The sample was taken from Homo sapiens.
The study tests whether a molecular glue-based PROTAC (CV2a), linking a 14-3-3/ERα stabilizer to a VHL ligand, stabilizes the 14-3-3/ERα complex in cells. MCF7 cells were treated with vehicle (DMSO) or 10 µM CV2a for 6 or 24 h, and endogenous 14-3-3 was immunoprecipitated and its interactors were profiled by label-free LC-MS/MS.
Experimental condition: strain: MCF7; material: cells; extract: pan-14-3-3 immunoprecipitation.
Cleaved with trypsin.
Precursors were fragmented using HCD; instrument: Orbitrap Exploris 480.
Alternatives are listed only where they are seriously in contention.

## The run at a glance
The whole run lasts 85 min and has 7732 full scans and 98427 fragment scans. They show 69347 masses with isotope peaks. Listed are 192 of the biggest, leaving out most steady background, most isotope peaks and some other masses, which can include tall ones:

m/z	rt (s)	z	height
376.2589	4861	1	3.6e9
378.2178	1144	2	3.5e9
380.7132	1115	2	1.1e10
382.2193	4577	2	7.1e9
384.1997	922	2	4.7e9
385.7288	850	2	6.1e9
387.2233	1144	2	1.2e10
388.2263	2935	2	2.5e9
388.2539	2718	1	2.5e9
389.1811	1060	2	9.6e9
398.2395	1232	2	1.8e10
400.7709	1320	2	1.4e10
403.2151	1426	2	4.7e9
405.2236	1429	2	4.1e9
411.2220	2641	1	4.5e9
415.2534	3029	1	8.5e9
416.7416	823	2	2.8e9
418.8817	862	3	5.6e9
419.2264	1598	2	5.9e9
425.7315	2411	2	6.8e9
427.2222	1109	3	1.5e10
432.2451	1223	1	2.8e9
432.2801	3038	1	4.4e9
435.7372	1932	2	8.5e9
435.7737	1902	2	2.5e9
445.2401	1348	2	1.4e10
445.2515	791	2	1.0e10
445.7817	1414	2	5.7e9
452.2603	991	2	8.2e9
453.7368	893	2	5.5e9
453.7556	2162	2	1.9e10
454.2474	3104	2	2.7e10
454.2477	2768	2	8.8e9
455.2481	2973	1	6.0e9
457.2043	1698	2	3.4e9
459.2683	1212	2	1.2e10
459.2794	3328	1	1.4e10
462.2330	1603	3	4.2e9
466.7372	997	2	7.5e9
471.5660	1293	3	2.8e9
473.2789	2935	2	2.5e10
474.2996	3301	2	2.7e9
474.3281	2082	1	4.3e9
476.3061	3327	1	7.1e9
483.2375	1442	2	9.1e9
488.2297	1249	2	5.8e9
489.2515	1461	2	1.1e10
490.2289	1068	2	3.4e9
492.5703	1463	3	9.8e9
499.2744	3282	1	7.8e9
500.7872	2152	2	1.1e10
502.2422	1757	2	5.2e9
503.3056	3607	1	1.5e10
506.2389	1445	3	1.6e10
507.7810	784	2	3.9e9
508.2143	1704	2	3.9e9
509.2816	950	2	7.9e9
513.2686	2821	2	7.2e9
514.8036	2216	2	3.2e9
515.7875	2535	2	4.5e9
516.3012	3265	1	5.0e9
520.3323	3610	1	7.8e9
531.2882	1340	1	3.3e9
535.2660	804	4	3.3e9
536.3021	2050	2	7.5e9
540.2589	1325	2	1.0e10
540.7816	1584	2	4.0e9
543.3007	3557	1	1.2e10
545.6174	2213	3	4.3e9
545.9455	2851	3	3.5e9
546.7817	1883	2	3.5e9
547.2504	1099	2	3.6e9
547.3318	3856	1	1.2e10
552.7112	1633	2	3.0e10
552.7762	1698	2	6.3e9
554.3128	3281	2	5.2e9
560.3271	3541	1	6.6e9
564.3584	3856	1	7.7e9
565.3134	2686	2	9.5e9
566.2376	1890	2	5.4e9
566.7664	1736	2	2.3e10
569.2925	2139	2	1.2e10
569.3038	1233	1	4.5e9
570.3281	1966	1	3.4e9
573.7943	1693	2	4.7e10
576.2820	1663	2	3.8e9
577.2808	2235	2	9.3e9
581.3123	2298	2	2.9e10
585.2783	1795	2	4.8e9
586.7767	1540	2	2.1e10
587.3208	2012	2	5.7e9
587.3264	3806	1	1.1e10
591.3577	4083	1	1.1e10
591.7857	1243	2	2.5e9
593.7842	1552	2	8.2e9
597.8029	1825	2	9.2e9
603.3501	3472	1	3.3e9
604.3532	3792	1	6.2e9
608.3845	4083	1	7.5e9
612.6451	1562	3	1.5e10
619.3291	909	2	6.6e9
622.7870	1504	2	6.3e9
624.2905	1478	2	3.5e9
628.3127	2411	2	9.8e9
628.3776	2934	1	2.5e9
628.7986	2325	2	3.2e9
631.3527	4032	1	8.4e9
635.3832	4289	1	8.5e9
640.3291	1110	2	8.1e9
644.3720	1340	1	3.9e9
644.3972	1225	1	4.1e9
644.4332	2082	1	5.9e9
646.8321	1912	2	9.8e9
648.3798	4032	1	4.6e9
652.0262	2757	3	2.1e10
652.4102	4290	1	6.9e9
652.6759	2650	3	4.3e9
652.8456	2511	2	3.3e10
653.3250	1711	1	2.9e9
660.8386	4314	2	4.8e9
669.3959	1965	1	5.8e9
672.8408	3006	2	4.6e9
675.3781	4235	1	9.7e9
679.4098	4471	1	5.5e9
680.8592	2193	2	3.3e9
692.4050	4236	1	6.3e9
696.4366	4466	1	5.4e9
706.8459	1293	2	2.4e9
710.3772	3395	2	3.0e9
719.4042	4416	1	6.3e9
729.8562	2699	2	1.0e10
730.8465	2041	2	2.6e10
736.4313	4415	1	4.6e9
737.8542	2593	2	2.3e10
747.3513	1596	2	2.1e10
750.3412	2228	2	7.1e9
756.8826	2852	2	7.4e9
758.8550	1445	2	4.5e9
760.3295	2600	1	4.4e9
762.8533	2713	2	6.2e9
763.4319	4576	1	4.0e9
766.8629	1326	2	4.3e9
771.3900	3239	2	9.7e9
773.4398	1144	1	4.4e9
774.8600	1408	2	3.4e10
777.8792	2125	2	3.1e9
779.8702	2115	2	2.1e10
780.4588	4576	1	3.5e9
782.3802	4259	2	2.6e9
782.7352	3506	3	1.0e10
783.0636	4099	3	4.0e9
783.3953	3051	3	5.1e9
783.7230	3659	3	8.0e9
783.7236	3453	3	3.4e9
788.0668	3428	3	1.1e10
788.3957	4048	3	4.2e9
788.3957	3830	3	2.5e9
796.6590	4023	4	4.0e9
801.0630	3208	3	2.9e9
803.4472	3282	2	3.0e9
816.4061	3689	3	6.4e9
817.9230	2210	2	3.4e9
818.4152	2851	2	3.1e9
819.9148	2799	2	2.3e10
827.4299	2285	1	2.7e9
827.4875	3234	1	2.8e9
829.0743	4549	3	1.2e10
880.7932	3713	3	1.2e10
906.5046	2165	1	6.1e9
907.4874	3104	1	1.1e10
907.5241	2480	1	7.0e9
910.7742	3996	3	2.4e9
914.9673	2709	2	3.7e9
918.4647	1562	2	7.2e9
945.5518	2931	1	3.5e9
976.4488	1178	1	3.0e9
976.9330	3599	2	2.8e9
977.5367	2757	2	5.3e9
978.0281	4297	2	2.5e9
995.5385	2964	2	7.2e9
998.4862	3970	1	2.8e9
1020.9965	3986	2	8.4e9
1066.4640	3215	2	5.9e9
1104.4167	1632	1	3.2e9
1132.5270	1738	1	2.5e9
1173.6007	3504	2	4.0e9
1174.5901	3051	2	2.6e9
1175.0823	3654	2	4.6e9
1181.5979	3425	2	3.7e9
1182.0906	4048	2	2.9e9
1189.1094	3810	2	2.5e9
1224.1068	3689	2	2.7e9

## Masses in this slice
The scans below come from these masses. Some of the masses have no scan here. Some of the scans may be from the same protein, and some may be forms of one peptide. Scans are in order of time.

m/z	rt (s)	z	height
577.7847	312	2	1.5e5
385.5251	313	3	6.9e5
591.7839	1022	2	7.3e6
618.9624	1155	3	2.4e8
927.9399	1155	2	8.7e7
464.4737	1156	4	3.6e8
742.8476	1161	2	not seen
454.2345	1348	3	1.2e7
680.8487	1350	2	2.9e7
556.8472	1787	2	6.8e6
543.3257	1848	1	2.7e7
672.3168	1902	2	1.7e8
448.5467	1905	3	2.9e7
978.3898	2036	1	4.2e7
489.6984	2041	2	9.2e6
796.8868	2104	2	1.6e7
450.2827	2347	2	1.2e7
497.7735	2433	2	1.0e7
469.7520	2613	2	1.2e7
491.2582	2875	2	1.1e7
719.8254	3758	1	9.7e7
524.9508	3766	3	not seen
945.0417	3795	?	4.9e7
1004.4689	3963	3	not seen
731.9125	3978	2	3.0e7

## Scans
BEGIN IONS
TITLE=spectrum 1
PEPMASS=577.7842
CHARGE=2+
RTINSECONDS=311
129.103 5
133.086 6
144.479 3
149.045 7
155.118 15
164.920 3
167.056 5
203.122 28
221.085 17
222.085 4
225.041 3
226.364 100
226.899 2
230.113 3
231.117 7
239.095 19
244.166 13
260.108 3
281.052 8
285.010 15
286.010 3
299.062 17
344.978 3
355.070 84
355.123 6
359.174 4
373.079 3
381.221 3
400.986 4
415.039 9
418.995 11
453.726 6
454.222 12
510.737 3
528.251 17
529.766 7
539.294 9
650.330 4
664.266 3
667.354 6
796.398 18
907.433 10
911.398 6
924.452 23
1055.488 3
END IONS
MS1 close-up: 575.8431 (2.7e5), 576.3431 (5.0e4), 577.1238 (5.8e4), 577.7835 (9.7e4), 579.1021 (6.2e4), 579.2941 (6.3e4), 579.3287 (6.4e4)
Top candidate: VMQEQGTHPK [very high, 99%]
Annotated peaks:
y2 +PK 244.166
y3 +H 381.221
y5 +GT 539.294
y6 +Q 667.354
y7 +E 796.398
y8 +Q 924.452
y9 +M 1055.488
y9^2 528.251
b2 +VM 231.117
b3 +Q 359.174
b8 911.398
y1-H2O 129.103
y6-NH3 650.330
y8-NH3 907.433
y8-H2O^2 453.726
y8-NH3^2 454.222
a2 203.122

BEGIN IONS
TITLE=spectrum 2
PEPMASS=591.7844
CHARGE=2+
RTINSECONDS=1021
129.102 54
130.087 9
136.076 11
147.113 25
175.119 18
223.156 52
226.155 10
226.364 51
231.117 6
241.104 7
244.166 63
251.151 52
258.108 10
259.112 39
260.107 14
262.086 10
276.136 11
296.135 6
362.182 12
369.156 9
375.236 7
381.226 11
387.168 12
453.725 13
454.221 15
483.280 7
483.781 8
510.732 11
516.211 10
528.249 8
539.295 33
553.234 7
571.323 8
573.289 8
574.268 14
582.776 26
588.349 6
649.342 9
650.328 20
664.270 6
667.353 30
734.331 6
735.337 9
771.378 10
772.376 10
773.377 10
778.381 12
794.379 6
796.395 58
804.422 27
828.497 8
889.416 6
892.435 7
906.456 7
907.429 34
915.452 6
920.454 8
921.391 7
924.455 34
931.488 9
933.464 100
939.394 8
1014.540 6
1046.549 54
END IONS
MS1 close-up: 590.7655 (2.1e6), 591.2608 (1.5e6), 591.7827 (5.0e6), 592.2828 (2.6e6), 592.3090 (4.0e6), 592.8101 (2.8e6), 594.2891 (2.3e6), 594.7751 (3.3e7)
Compared with scan 1, the neutral mass is about 28.00 Da heavier. Recurring here: that scan's y2, y3, y5, y6, y7, y8 and y9^2. Moved by the same mass: scan 1's b2 to 259.112, b3 to 387.168, b8 to 939.394.
Top candidate: [Formyl]-VMQEQGTHPK [high, 85%]
Annotated peaks:
y1 +K 147.113
y2 +P 244.166
y3 +H 381.226
y5 +GT 539.295
y6 +Q 667.353
y7 +E 796.395
y8 +Q 924.455
y9^2 +M 528.249
b2 +[Formyl]-VM 259.112
b3 +Q 387.168
b4 +E 516.211
b8 939.394
y1-H2O 129.102
y1-NH3 130.087
y2-H2O 226.155
y6-H2O 649.342
y6-NH3 650.328
y7-H2O 778.381
y8-NH3 907.429
y8-H2O^2 453.725
y8-NH3^2 454.221
b2-H2O 241.104
b3-H2O 369.156
b8-H2O 921.391
a2 231.117
precursor-H2O^2 582.776
internal QE 258.108
internal MQ 260.107
internal GTH 296.135

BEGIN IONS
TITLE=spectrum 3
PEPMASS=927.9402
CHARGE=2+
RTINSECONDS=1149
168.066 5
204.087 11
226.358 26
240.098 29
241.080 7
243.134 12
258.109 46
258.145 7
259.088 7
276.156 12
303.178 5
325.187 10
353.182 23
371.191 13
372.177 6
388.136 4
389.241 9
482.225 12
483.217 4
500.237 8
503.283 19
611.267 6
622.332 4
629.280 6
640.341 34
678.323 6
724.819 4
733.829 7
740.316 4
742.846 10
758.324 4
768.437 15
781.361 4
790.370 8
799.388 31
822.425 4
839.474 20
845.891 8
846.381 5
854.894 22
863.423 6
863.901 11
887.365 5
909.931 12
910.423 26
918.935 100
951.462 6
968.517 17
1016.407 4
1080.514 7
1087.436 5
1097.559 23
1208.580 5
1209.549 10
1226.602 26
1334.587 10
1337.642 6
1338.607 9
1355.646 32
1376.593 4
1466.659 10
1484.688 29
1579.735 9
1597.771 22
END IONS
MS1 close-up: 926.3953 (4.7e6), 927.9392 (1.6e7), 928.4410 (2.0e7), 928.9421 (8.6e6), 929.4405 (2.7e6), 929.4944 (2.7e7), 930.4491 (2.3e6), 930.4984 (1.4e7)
Top candidate: EQLEEEEEAKHNLEK [very high, 99%]
Annotated peaks:
y2 +EK 276.156
y3 +L 389.241
y4 +N 503.283
y5 +H 640.341
y6 +K 768.437
y7 +A 839.474
y8 +E 968.517
y9 +E 1097.559
y10 +E 1226.602
y11 +E 1355.646
y11^2 678.323
y12 +E 1484.688
y12^2 742.846
y13 +L 1597.771
y13^2 799.388
y14^2 +Q 863.423
b2 +EQ 258.109
b3 +L 371.191
b4 +E 500.237
b5 +E 629.280
b6 +E 758.324
b7 +E 887.365
b8 +E 1016.407
b9 +A 1087.436
b12 +KHN 1466.659
b12^2 733.829
b13 +L 1579.735
b13^2 790.370
b14^2 +E 854.894
y2-H2O 258.145
y5-H2O 622.332
y10-H2O 1208.580
y11-H2O 1337.642
y11-NH3 1338.607
b2-H2O 240.098
b2-NH3 241.080
b3-H2O 353.182
b4-H2O 482.225
b5-H2O 611.267
b6-H2O 740.316
b11-H2O 1334.587
b12-H2O^2 724.819
b13-H2O^2 781.361
b14-H2O^2 845.891
b14-NH3^2 846.381
precursor-H2O^2 918.935
internal LE 243.134
internal LEE 372.177
internal EEE 388.136

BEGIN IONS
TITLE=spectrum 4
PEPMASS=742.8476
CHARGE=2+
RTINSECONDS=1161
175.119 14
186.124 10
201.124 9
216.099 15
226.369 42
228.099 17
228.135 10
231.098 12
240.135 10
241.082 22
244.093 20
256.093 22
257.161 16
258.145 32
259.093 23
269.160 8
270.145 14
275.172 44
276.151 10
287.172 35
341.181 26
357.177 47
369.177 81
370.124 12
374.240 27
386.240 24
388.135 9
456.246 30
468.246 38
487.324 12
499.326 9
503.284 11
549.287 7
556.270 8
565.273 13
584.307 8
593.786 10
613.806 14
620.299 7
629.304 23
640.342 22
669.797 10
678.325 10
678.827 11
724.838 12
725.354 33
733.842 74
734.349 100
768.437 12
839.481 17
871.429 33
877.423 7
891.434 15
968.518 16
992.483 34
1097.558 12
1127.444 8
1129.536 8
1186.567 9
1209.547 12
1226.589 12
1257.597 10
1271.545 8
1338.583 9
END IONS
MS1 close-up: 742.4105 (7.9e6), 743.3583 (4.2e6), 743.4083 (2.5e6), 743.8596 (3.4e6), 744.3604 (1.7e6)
Relative to scan 3, this peptide measures about 370.19 Da lighter. Shared peaks include scan 3's y4, y5, y6, y7, y8, y9, y10 and y11^2. Shifted by that mass, divided by the ion's charge: scan 3's b5 to 259.093 (b2 here), b6 to 388.135 (b3 here), b13 to 1209.547 (b10 here), b14^2 to 669.797 (b11^2 here).
Top candidate: EEEEEAKHNLEK [very high, 99%]
Annotated peaks:
y2 +EK 276.151
y4 +NL 503.284
y5 +H 640.342
y6 +K 768.437
y7 +A 839.481
y8 +E 968.518
y9 +E 1097.558
y9^2 549.287
y10 +E 1226.589
y10^2 613.806
y11^2 +E 678.325
b2 +EE 259.093
b3 +E 388.135
b10 1209.547
b11 +E 1338.583
b11^2 669.797
y2-H2O 258.145
b2-H2O 241.082
b3-H2O 370.124
a2 231.098
precursor-H2O^2 733.842
internal NLE 357.177
y11^2 iso1 678.827
precursor-H2O^2 iso1 734.349

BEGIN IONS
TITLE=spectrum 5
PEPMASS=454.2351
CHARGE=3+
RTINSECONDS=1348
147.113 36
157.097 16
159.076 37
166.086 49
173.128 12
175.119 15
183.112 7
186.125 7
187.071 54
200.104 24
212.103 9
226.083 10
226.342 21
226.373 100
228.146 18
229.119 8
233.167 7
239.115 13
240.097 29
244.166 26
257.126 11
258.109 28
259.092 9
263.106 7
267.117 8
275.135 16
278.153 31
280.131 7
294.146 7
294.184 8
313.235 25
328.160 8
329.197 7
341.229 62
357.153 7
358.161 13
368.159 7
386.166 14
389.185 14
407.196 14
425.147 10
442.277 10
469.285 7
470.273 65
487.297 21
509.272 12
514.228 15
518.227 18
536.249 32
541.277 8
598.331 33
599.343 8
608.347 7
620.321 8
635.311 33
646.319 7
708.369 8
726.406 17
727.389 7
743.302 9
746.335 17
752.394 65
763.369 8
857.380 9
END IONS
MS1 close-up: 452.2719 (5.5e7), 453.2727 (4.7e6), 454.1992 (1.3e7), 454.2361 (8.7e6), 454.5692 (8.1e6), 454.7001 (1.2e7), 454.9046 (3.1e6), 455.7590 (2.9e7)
Top candidate: RALEQQVEEMK [very high, 99%]
Annotated peaks:
y1 +K 147.113
y2 +M 278.153
y3 +E 407.196
y5 +VE 635.311
y6 +Q 763.369
b2 +RA 228.146
b3 +L 341.229
b4 +E 470.273
b5 +Q 598.331
y3-H2O 389.185
y4-H2O 518.227
y6-NH3 746.335
a3 313.235
a4 442.277
internal VEE 358.161
internal EQQ-H2O 368.159
internal EQQ 386.166

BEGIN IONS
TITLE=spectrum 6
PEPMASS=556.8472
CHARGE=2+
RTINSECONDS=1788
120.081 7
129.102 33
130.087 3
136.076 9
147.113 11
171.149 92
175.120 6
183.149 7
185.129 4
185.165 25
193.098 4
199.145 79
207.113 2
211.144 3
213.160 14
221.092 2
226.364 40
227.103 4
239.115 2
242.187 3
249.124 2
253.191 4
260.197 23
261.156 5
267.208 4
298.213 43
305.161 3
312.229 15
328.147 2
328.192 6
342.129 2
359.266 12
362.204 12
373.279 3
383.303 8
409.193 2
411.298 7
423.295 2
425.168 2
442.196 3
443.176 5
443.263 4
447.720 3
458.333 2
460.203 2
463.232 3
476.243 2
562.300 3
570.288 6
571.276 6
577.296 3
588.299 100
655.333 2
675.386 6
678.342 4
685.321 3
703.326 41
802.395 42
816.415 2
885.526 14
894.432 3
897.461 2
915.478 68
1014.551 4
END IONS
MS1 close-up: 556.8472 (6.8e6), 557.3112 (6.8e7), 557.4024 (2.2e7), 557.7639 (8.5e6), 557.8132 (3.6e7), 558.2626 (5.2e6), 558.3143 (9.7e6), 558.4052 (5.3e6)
Top candidate: KVPIIVVGC[Carbamidomethyl]K [high, 90%]
Annotated peaks:
y1 +K 147.113
y4 +VGC[Carbamidomethyl] 463.232
y5 +V 562.300
y6 +I 675.386
y8 +PI 885.526
y8^2 443.263
y1-H2O 129.102
y1-NH3 130.087
b2-NH3 211.144

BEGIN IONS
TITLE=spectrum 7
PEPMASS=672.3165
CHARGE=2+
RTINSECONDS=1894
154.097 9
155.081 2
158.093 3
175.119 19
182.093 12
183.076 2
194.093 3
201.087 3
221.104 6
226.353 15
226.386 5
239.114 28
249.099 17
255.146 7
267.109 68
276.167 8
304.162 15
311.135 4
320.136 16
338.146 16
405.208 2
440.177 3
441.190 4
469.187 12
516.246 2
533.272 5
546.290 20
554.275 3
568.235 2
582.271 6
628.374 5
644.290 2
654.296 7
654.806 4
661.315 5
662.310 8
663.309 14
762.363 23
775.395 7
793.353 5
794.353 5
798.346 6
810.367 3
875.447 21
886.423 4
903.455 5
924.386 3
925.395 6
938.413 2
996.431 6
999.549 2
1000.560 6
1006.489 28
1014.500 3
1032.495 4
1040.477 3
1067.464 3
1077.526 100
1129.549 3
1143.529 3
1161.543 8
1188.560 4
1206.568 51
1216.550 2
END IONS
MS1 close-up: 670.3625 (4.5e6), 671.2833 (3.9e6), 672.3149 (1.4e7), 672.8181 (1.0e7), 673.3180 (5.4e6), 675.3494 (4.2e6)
Top candidate: HEAMITDLEER [very high, 99%]
Annotated peaks:
y1 +R 175.119
y2 +E 304.162
y4 +LE 546.290
y5 +D 661.315
y6 +T 762.363
y7 +I 875.447
y8 +M 1006.489
y9 +A 1077.526
y10 +E 1206.568
b2 +HE 267.109
b3 +A 338.146
b4 +M 469.187
b5 +I 582.271
b7 +TD 798.346
b9 +LE 1040.477
y1-NH3 158.093
y5-NH3 644.290
y10-H2O 1188.560
b2-H2O 249.099
b3-H2O 320.136
a2 239.114
a4 441.190
a5 554.275
precursor-H2O^2 663.309
internal EA-H2O 183.076
internal EA 201.087

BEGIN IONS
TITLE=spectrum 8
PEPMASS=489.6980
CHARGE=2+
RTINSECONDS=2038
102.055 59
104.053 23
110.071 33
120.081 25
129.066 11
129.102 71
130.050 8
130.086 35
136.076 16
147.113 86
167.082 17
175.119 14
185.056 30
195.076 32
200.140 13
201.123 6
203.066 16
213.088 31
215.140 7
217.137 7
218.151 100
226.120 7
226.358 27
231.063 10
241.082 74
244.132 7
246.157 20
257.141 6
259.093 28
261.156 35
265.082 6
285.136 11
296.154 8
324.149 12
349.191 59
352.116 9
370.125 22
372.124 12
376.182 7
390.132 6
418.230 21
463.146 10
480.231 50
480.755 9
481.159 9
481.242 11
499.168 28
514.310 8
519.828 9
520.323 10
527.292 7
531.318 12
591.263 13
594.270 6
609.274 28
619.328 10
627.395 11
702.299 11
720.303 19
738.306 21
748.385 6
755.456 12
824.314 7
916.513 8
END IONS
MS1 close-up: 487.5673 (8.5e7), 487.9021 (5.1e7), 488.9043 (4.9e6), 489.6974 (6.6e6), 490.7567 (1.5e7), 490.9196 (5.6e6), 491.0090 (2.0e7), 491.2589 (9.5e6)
Top candidate: [Gln->pyro-Glu]-QEEEMMAK [very high, 99%]
Annotated peaks:
y1 +K 147.113
y2 +A 218.151
y3 +M 349.191
y4 +M 480.231
y5 +E 609.274
b2 +[Gln->pyro-Glu]-QE 241.082
b3 +E 370.125
b4 +E 499.168
y1-H2O 129.102
y1-NH3 130.086
y2-H2O 200.140
y2-NH3 201.123
y5-H2O 591.263
y6-H2O 720.303
b3-H2O 352.116
b4-H2O 481.159
a2 213.088
internal EE 259.093
internal EEM-H2O 372.124
internal EEM 390.132
immonium E 102.055
immonium M 104.053

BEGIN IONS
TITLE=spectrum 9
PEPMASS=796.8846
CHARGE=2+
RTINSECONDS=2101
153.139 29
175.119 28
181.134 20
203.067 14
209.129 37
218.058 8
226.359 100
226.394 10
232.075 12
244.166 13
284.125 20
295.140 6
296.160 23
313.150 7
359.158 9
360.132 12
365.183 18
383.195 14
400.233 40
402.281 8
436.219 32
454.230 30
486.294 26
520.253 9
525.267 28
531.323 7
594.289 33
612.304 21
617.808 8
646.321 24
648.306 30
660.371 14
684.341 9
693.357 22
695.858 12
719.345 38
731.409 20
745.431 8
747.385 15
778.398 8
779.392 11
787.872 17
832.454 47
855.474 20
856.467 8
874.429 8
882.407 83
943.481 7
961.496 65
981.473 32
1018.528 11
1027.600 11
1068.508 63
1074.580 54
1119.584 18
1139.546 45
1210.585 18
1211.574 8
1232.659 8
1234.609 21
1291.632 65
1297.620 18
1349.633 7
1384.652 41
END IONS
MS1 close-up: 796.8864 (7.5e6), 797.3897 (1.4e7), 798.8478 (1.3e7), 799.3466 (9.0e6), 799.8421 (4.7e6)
Top candidate: DSVGC[Carbamidomethyl]LETAEEVKR [very high, 99%]
Annotated peaks:
y1 +R 175.119
y3 +VK 402.281
y4 +E 531.323
y5 +E 660.371
y6 +A 731.409
y7 +T 832.454
y8 +E 961.496
y9 +L 1074.580
y10 +C[Carbamidomethyl] 1234.609
y10^2 617.808
y11 +G 1291.632
y11^2 646.321
y12^2 +V 695.858
b2 +DS 203.067
b4 +VG 359.158
y8-H2O 943.481
b3-H2O 284.125
precursor-H2O^2 787.872

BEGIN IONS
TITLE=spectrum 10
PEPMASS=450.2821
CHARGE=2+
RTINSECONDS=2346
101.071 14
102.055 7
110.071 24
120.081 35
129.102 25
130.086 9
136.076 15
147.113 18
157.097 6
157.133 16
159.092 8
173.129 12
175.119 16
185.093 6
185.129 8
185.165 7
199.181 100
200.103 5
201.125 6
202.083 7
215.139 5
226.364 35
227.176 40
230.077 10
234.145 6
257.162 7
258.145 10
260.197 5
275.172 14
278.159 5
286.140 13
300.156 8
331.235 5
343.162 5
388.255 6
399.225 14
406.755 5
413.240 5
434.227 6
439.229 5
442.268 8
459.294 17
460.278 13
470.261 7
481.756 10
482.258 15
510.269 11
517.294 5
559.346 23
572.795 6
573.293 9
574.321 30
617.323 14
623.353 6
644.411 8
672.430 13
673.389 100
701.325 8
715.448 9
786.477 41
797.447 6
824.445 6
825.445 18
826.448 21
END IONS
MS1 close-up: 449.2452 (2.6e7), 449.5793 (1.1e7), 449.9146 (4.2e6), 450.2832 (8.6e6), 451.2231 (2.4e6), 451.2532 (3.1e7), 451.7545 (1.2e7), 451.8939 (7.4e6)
Top candidate: ILVDALQK [very high, 99%]
Annotated peaks:
y1 +K 147.113
y2 +Q 275.172
y3 +L 388.255
y4 +A 459.294
y5 +D 574.321
y6 +V 673.389
y7 +L 786.477
b2 +IL 227.176
y1-H2O 129.102
y1-NH3 130.086
y2-H2O 257.162
y2-NH3 258.145
y4-NH3 442.268
a2 199.181
internal AL-CO 157.133
internal AL 185.129
internal VDA 286.140
internal DAL 300.156
internal LVDA 399.225
immonium Q 101.071
Probably co-isolated: NDLVEALK (2+), giving b2 230.077, y2 260.197, y3 331.235, b3 343.162, y4 460.278, y5 559.346, y6 672.430

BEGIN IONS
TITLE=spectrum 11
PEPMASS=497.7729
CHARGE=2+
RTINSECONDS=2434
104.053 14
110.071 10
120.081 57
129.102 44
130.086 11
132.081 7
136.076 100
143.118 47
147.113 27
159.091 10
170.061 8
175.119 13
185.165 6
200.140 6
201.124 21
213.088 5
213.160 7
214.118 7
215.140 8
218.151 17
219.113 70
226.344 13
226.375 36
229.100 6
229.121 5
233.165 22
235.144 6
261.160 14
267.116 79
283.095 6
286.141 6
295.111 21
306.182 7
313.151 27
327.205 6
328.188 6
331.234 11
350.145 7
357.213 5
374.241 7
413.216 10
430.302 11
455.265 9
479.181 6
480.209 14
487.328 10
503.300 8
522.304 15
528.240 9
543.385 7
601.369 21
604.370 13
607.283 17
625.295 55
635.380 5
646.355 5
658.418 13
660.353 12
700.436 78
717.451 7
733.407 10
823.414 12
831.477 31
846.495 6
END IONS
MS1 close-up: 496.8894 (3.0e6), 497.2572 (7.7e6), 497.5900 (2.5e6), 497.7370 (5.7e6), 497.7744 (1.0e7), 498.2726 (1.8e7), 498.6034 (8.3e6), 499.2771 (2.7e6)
Top candidate: YMVNLQVK [very high, 99%]
Annotated peaks:
y1 +K 147.113
y3 +QV 374.241
y4 +L 487.328
y5 +N 601.369
y6 +V 700.436
y7 +M 831.477
b2 +YM 295.111
y1-H2O 129.102
y1-NH3 130.086
y3-NH3 357.213
a2 267.116
internal VNL 327.205
internal VNLQ 455.265
immonium M 104.053
immonium Y 136.076
Probably co-isolated: WKDSDEADLVLAK (3+), giving y2 218.151, y3 331.234, y4 430.302, y5 543.385, y6 658.418

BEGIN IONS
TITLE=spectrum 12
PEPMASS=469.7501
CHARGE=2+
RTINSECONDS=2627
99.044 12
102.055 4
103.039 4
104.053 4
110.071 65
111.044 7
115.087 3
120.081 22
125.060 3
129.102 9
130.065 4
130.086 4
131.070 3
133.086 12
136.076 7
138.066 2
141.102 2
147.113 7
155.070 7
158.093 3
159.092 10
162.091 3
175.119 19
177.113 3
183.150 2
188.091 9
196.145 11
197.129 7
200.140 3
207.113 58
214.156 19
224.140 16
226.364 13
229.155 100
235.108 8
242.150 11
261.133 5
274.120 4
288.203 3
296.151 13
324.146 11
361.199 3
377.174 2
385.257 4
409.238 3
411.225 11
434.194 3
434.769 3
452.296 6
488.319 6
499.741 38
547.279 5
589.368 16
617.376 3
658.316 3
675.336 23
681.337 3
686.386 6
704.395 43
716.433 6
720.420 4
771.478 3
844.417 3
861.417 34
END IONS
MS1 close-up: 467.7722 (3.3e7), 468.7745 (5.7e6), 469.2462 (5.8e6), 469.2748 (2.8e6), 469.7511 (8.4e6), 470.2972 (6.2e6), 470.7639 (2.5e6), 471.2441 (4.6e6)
Top candidate: SFDTSLIR [very high, 99%]
Annotated peaks:
y1 +R 175.119
y2 +I 288.203
y4 +SL 488.319
y5 +T 589.368
y6 +D 704.395
b2 +SF 235.108
y1-NH3 158.093
y6-H2O 686.386
a2 207.113
immonium F 120.081

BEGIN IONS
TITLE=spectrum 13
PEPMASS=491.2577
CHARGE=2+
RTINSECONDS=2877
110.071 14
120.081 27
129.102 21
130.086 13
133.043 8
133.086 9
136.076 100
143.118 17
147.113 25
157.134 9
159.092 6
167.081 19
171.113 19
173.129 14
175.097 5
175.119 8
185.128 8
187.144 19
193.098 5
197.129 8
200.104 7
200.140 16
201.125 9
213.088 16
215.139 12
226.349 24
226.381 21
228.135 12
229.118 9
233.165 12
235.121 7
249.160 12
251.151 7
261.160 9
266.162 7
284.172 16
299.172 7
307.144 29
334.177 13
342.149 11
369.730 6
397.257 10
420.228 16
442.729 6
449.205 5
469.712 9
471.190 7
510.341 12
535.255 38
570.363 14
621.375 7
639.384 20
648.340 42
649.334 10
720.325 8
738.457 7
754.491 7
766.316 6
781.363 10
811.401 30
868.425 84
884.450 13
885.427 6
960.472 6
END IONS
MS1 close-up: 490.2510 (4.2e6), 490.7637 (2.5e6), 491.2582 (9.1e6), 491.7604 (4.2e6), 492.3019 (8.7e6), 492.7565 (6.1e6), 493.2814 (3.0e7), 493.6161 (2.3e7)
Top candidate: LGYLDLC[Carbamidomethyl]K [very high, 99%]
Annotated peaks:
y1 +K 147.113
y2 +C[Carbamidomethyl] 307.144
y3 +L 420.228
y4 +D 535.255
y5 +L 648.340
y6 +Y 811.401
y7 +G 868.425
b2 +LG 171.113
b3 +Y 334.177
y1-H2O 129.102
y1-NH3 130.086
a2 143.118
internal LD-CO 201.125
internal LD 229.118
internal GYLD 449.205
immonium C(cam) 133.043
immonium Y 136.076

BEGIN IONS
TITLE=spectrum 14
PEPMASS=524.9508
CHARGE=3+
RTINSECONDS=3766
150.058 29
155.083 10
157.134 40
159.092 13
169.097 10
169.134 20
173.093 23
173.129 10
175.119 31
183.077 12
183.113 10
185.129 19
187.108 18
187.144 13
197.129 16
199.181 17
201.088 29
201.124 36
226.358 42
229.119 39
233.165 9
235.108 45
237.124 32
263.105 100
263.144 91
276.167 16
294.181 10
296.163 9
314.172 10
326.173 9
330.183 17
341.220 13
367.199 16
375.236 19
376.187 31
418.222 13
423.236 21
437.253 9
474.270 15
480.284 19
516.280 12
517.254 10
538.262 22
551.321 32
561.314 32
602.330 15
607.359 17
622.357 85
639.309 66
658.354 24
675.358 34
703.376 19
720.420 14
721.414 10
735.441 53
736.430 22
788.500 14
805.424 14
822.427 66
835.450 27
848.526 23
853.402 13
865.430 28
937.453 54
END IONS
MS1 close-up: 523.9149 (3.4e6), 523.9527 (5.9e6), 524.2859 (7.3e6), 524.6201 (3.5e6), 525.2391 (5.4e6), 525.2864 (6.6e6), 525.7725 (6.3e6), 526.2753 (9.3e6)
Top candidate: VSHLLGIN[Deamidated]VTDFTR [high, 85%]
Annotated peaks:
y1 +R 175.119
y2 +T 276.167
y3 +F 423.236
y4 +D 538.262
y5 +T 639.309
y7 +N[Deamidated]V 853.402
b2 +VS 187.108
b4 +HL 437.253
b6 +LG 607.359
b2-H2O 169.097

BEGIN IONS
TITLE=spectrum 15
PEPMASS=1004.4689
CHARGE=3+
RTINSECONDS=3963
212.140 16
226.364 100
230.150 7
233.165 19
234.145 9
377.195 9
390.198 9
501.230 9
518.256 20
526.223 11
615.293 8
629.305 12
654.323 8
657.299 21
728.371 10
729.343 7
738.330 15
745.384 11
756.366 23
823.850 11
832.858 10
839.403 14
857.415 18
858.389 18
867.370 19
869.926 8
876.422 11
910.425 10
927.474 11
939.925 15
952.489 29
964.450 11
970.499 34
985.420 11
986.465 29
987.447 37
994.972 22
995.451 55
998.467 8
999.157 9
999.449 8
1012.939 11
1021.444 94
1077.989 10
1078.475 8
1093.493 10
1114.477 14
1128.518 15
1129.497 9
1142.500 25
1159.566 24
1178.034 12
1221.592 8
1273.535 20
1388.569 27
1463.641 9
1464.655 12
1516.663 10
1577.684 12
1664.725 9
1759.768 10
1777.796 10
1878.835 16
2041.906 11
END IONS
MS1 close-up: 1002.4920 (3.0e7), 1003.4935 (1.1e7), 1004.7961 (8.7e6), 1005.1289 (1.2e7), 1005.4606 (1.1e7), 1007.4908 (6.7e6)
Top candidate: FLSN[Deamidated]GHVTIPGQQDKDMFQETMEAMR [moderate, 80%]
Annotated peaks:
y3 +AMR 377.195
y6 +TME 738.330
y7 +E 867.370
y9 +FQ 1142.500
y10 +M 1273.535
y11 +D 1388.569
y12 +K 1516.663
y14 +QD 1759.768
y17 +PGQ 2041.906
y17^2 1021.444
y18^2 +I 1077.989
y19^2 +T 1128.518
y20^2 +V 1178.034
b6 657.299
b7 +V 756.366
b8 +T 857.415
b9 +I 970.499
b16^2 869.926
y17-NH3^2 1012.939
b8-H2O 839.403
b9-H2O 952.489
a2 233.165
a6 629.305
a7 728.371
precursor-H2O^3 998.467
internal PGQQD 526.223
internal PGQQDK 654.323

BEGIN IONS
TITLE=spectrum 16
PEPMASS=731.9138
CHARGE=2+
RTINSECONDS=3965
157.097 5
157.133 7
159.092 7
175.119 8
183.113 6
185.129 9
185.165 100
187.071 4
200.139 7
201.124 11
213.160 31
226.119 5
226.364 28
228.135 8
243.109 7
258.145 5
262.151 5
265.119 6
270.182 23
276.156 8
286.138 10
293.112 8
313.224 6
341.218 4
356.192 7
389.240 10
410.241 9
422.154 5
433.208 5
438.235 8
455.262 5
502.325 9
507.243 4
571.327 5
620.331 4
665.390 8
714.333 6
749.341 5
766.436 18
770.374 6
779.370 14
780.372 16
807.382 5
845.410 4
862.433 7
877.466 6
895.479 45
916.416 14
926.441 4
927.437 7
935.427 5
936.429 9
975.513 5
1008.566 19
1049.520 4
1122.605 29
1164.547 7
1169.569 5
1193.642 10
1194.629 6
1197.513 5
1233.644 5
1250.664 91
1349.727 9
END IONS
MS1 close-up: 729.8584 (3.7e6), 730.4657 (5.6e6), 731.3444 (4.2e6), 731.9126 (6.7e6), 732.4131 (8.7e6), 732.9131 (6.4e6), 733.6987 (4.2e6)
Top candidate: IVGANIETYLLEK [very high, 99%]
Annotated peaks:
y2 +EK 276.156
y3 +L 389.240
y4 +L 502.325
y5 +Y 665.390
y6 +T 766.436
y7 +E 895.479
y8 +I 1008.566
y9 +N 1122.605
y10 +A 1193.642
y11 +G 1250.664
y12 +V 1349.727
b2 +IV 213.160
b3 +G 270.182
b4 +A 341.218
b5 +N 455.262
y2-H2O 258.145
y7-H2O 877.466
y11-NH3 1233.644
b5-NH3 438.235
a2 185.165
a4 313.224
internal VG 157.097
internal NI-CO 200.139
internal NI 228.135
internal GAN 243.109
internal TY 265.119
internal GANI 356.192
internal IETY 507.243

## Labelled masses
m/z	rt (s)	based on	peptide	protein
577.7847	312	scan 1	VMQEQGTHPK	MYH9
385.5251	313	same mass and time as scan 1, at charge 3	VMQEQGTHPK	MYH9
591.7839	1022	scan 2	[Formyl]-VMQEQGTHPK	MYH9
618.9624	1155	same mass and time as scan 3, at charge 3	EQLEEEEEAKHNLEK	MYH9
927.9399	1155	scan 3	EQLEEEEEAKHNLEK	MYH9
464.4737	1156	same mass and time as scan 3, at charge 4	EQLEEEEEAKHNLEK	MYH9
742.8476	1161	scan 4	EEEEEAKHNLEK	MYH9
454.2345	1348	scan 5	RALEQQVEEMK	MYH9
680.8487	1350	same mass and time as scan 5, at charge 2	RALEQQVEEMK	MYH9
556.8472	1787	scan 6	KVPIIVVGC[Carbamidomethyl]K	RHOD
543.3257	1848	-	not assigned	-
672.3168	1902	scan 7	HEAMITDLEER	MYH9
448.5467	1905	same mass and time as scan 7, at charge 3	HEAMITDLEER	MYH9
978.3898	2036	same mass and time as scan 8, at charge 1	[Gln->pyro-Glu]-QEEEMMAK	MYH9
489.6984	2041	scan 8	[Gln->pyro-Glu]-QEEEMMAK	MYH9
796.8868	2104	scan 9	DSVGC[Carbamidomethyl]LETAEEVKR	MYH9
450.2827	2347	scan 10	ILVDALQK	ATP6AP2
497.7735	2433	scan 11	YMVNLQVK	RHOD
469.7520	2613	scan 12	SFDTSLIR	ATP6AP2
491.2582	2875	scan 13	LGYLDLC[Carbamidomethyl]K	SSH2
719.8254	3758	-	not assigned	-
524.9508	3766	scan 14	VSHLLGIN[Deamidated]VTDFTR	MYH9
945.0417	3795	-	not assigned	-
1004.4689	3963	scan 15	FLSN[Deamidated]GHVTIPGQQDKDMFQETMEAMR (uncertain)	MYH9, if the peptide is right
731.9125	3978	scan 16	IVGANIETYLLEK	MYH9 (or a close relative)

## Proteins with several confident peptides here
- Scans 1, 2, 3, 4, 5, 7, 8, 9, 14 and 16: 9 peptides of Myosin-9 (MYH9, P35579). These scans cover residues 249-261, 374-387, 546-555, 843-850, 1025-1035, 1343-1357, 1375-1388 and 1528-1538 of its 1960 residues. 1 of the peptides could also come from a close relative. Scan 15 may belong here too.
- Scans 6 and 11: 2 peptides of Rho-related GTP-binding protein RhoD (RHOD, O00212). These scans cover residues 54-61 and 121-130 of its 210 residues.
- Scans 10 and 12: 2 peptides of Renin receptor (ATP6AP2, O75787). These scans cover residues 239-246 and 268-275 of its 350 residues.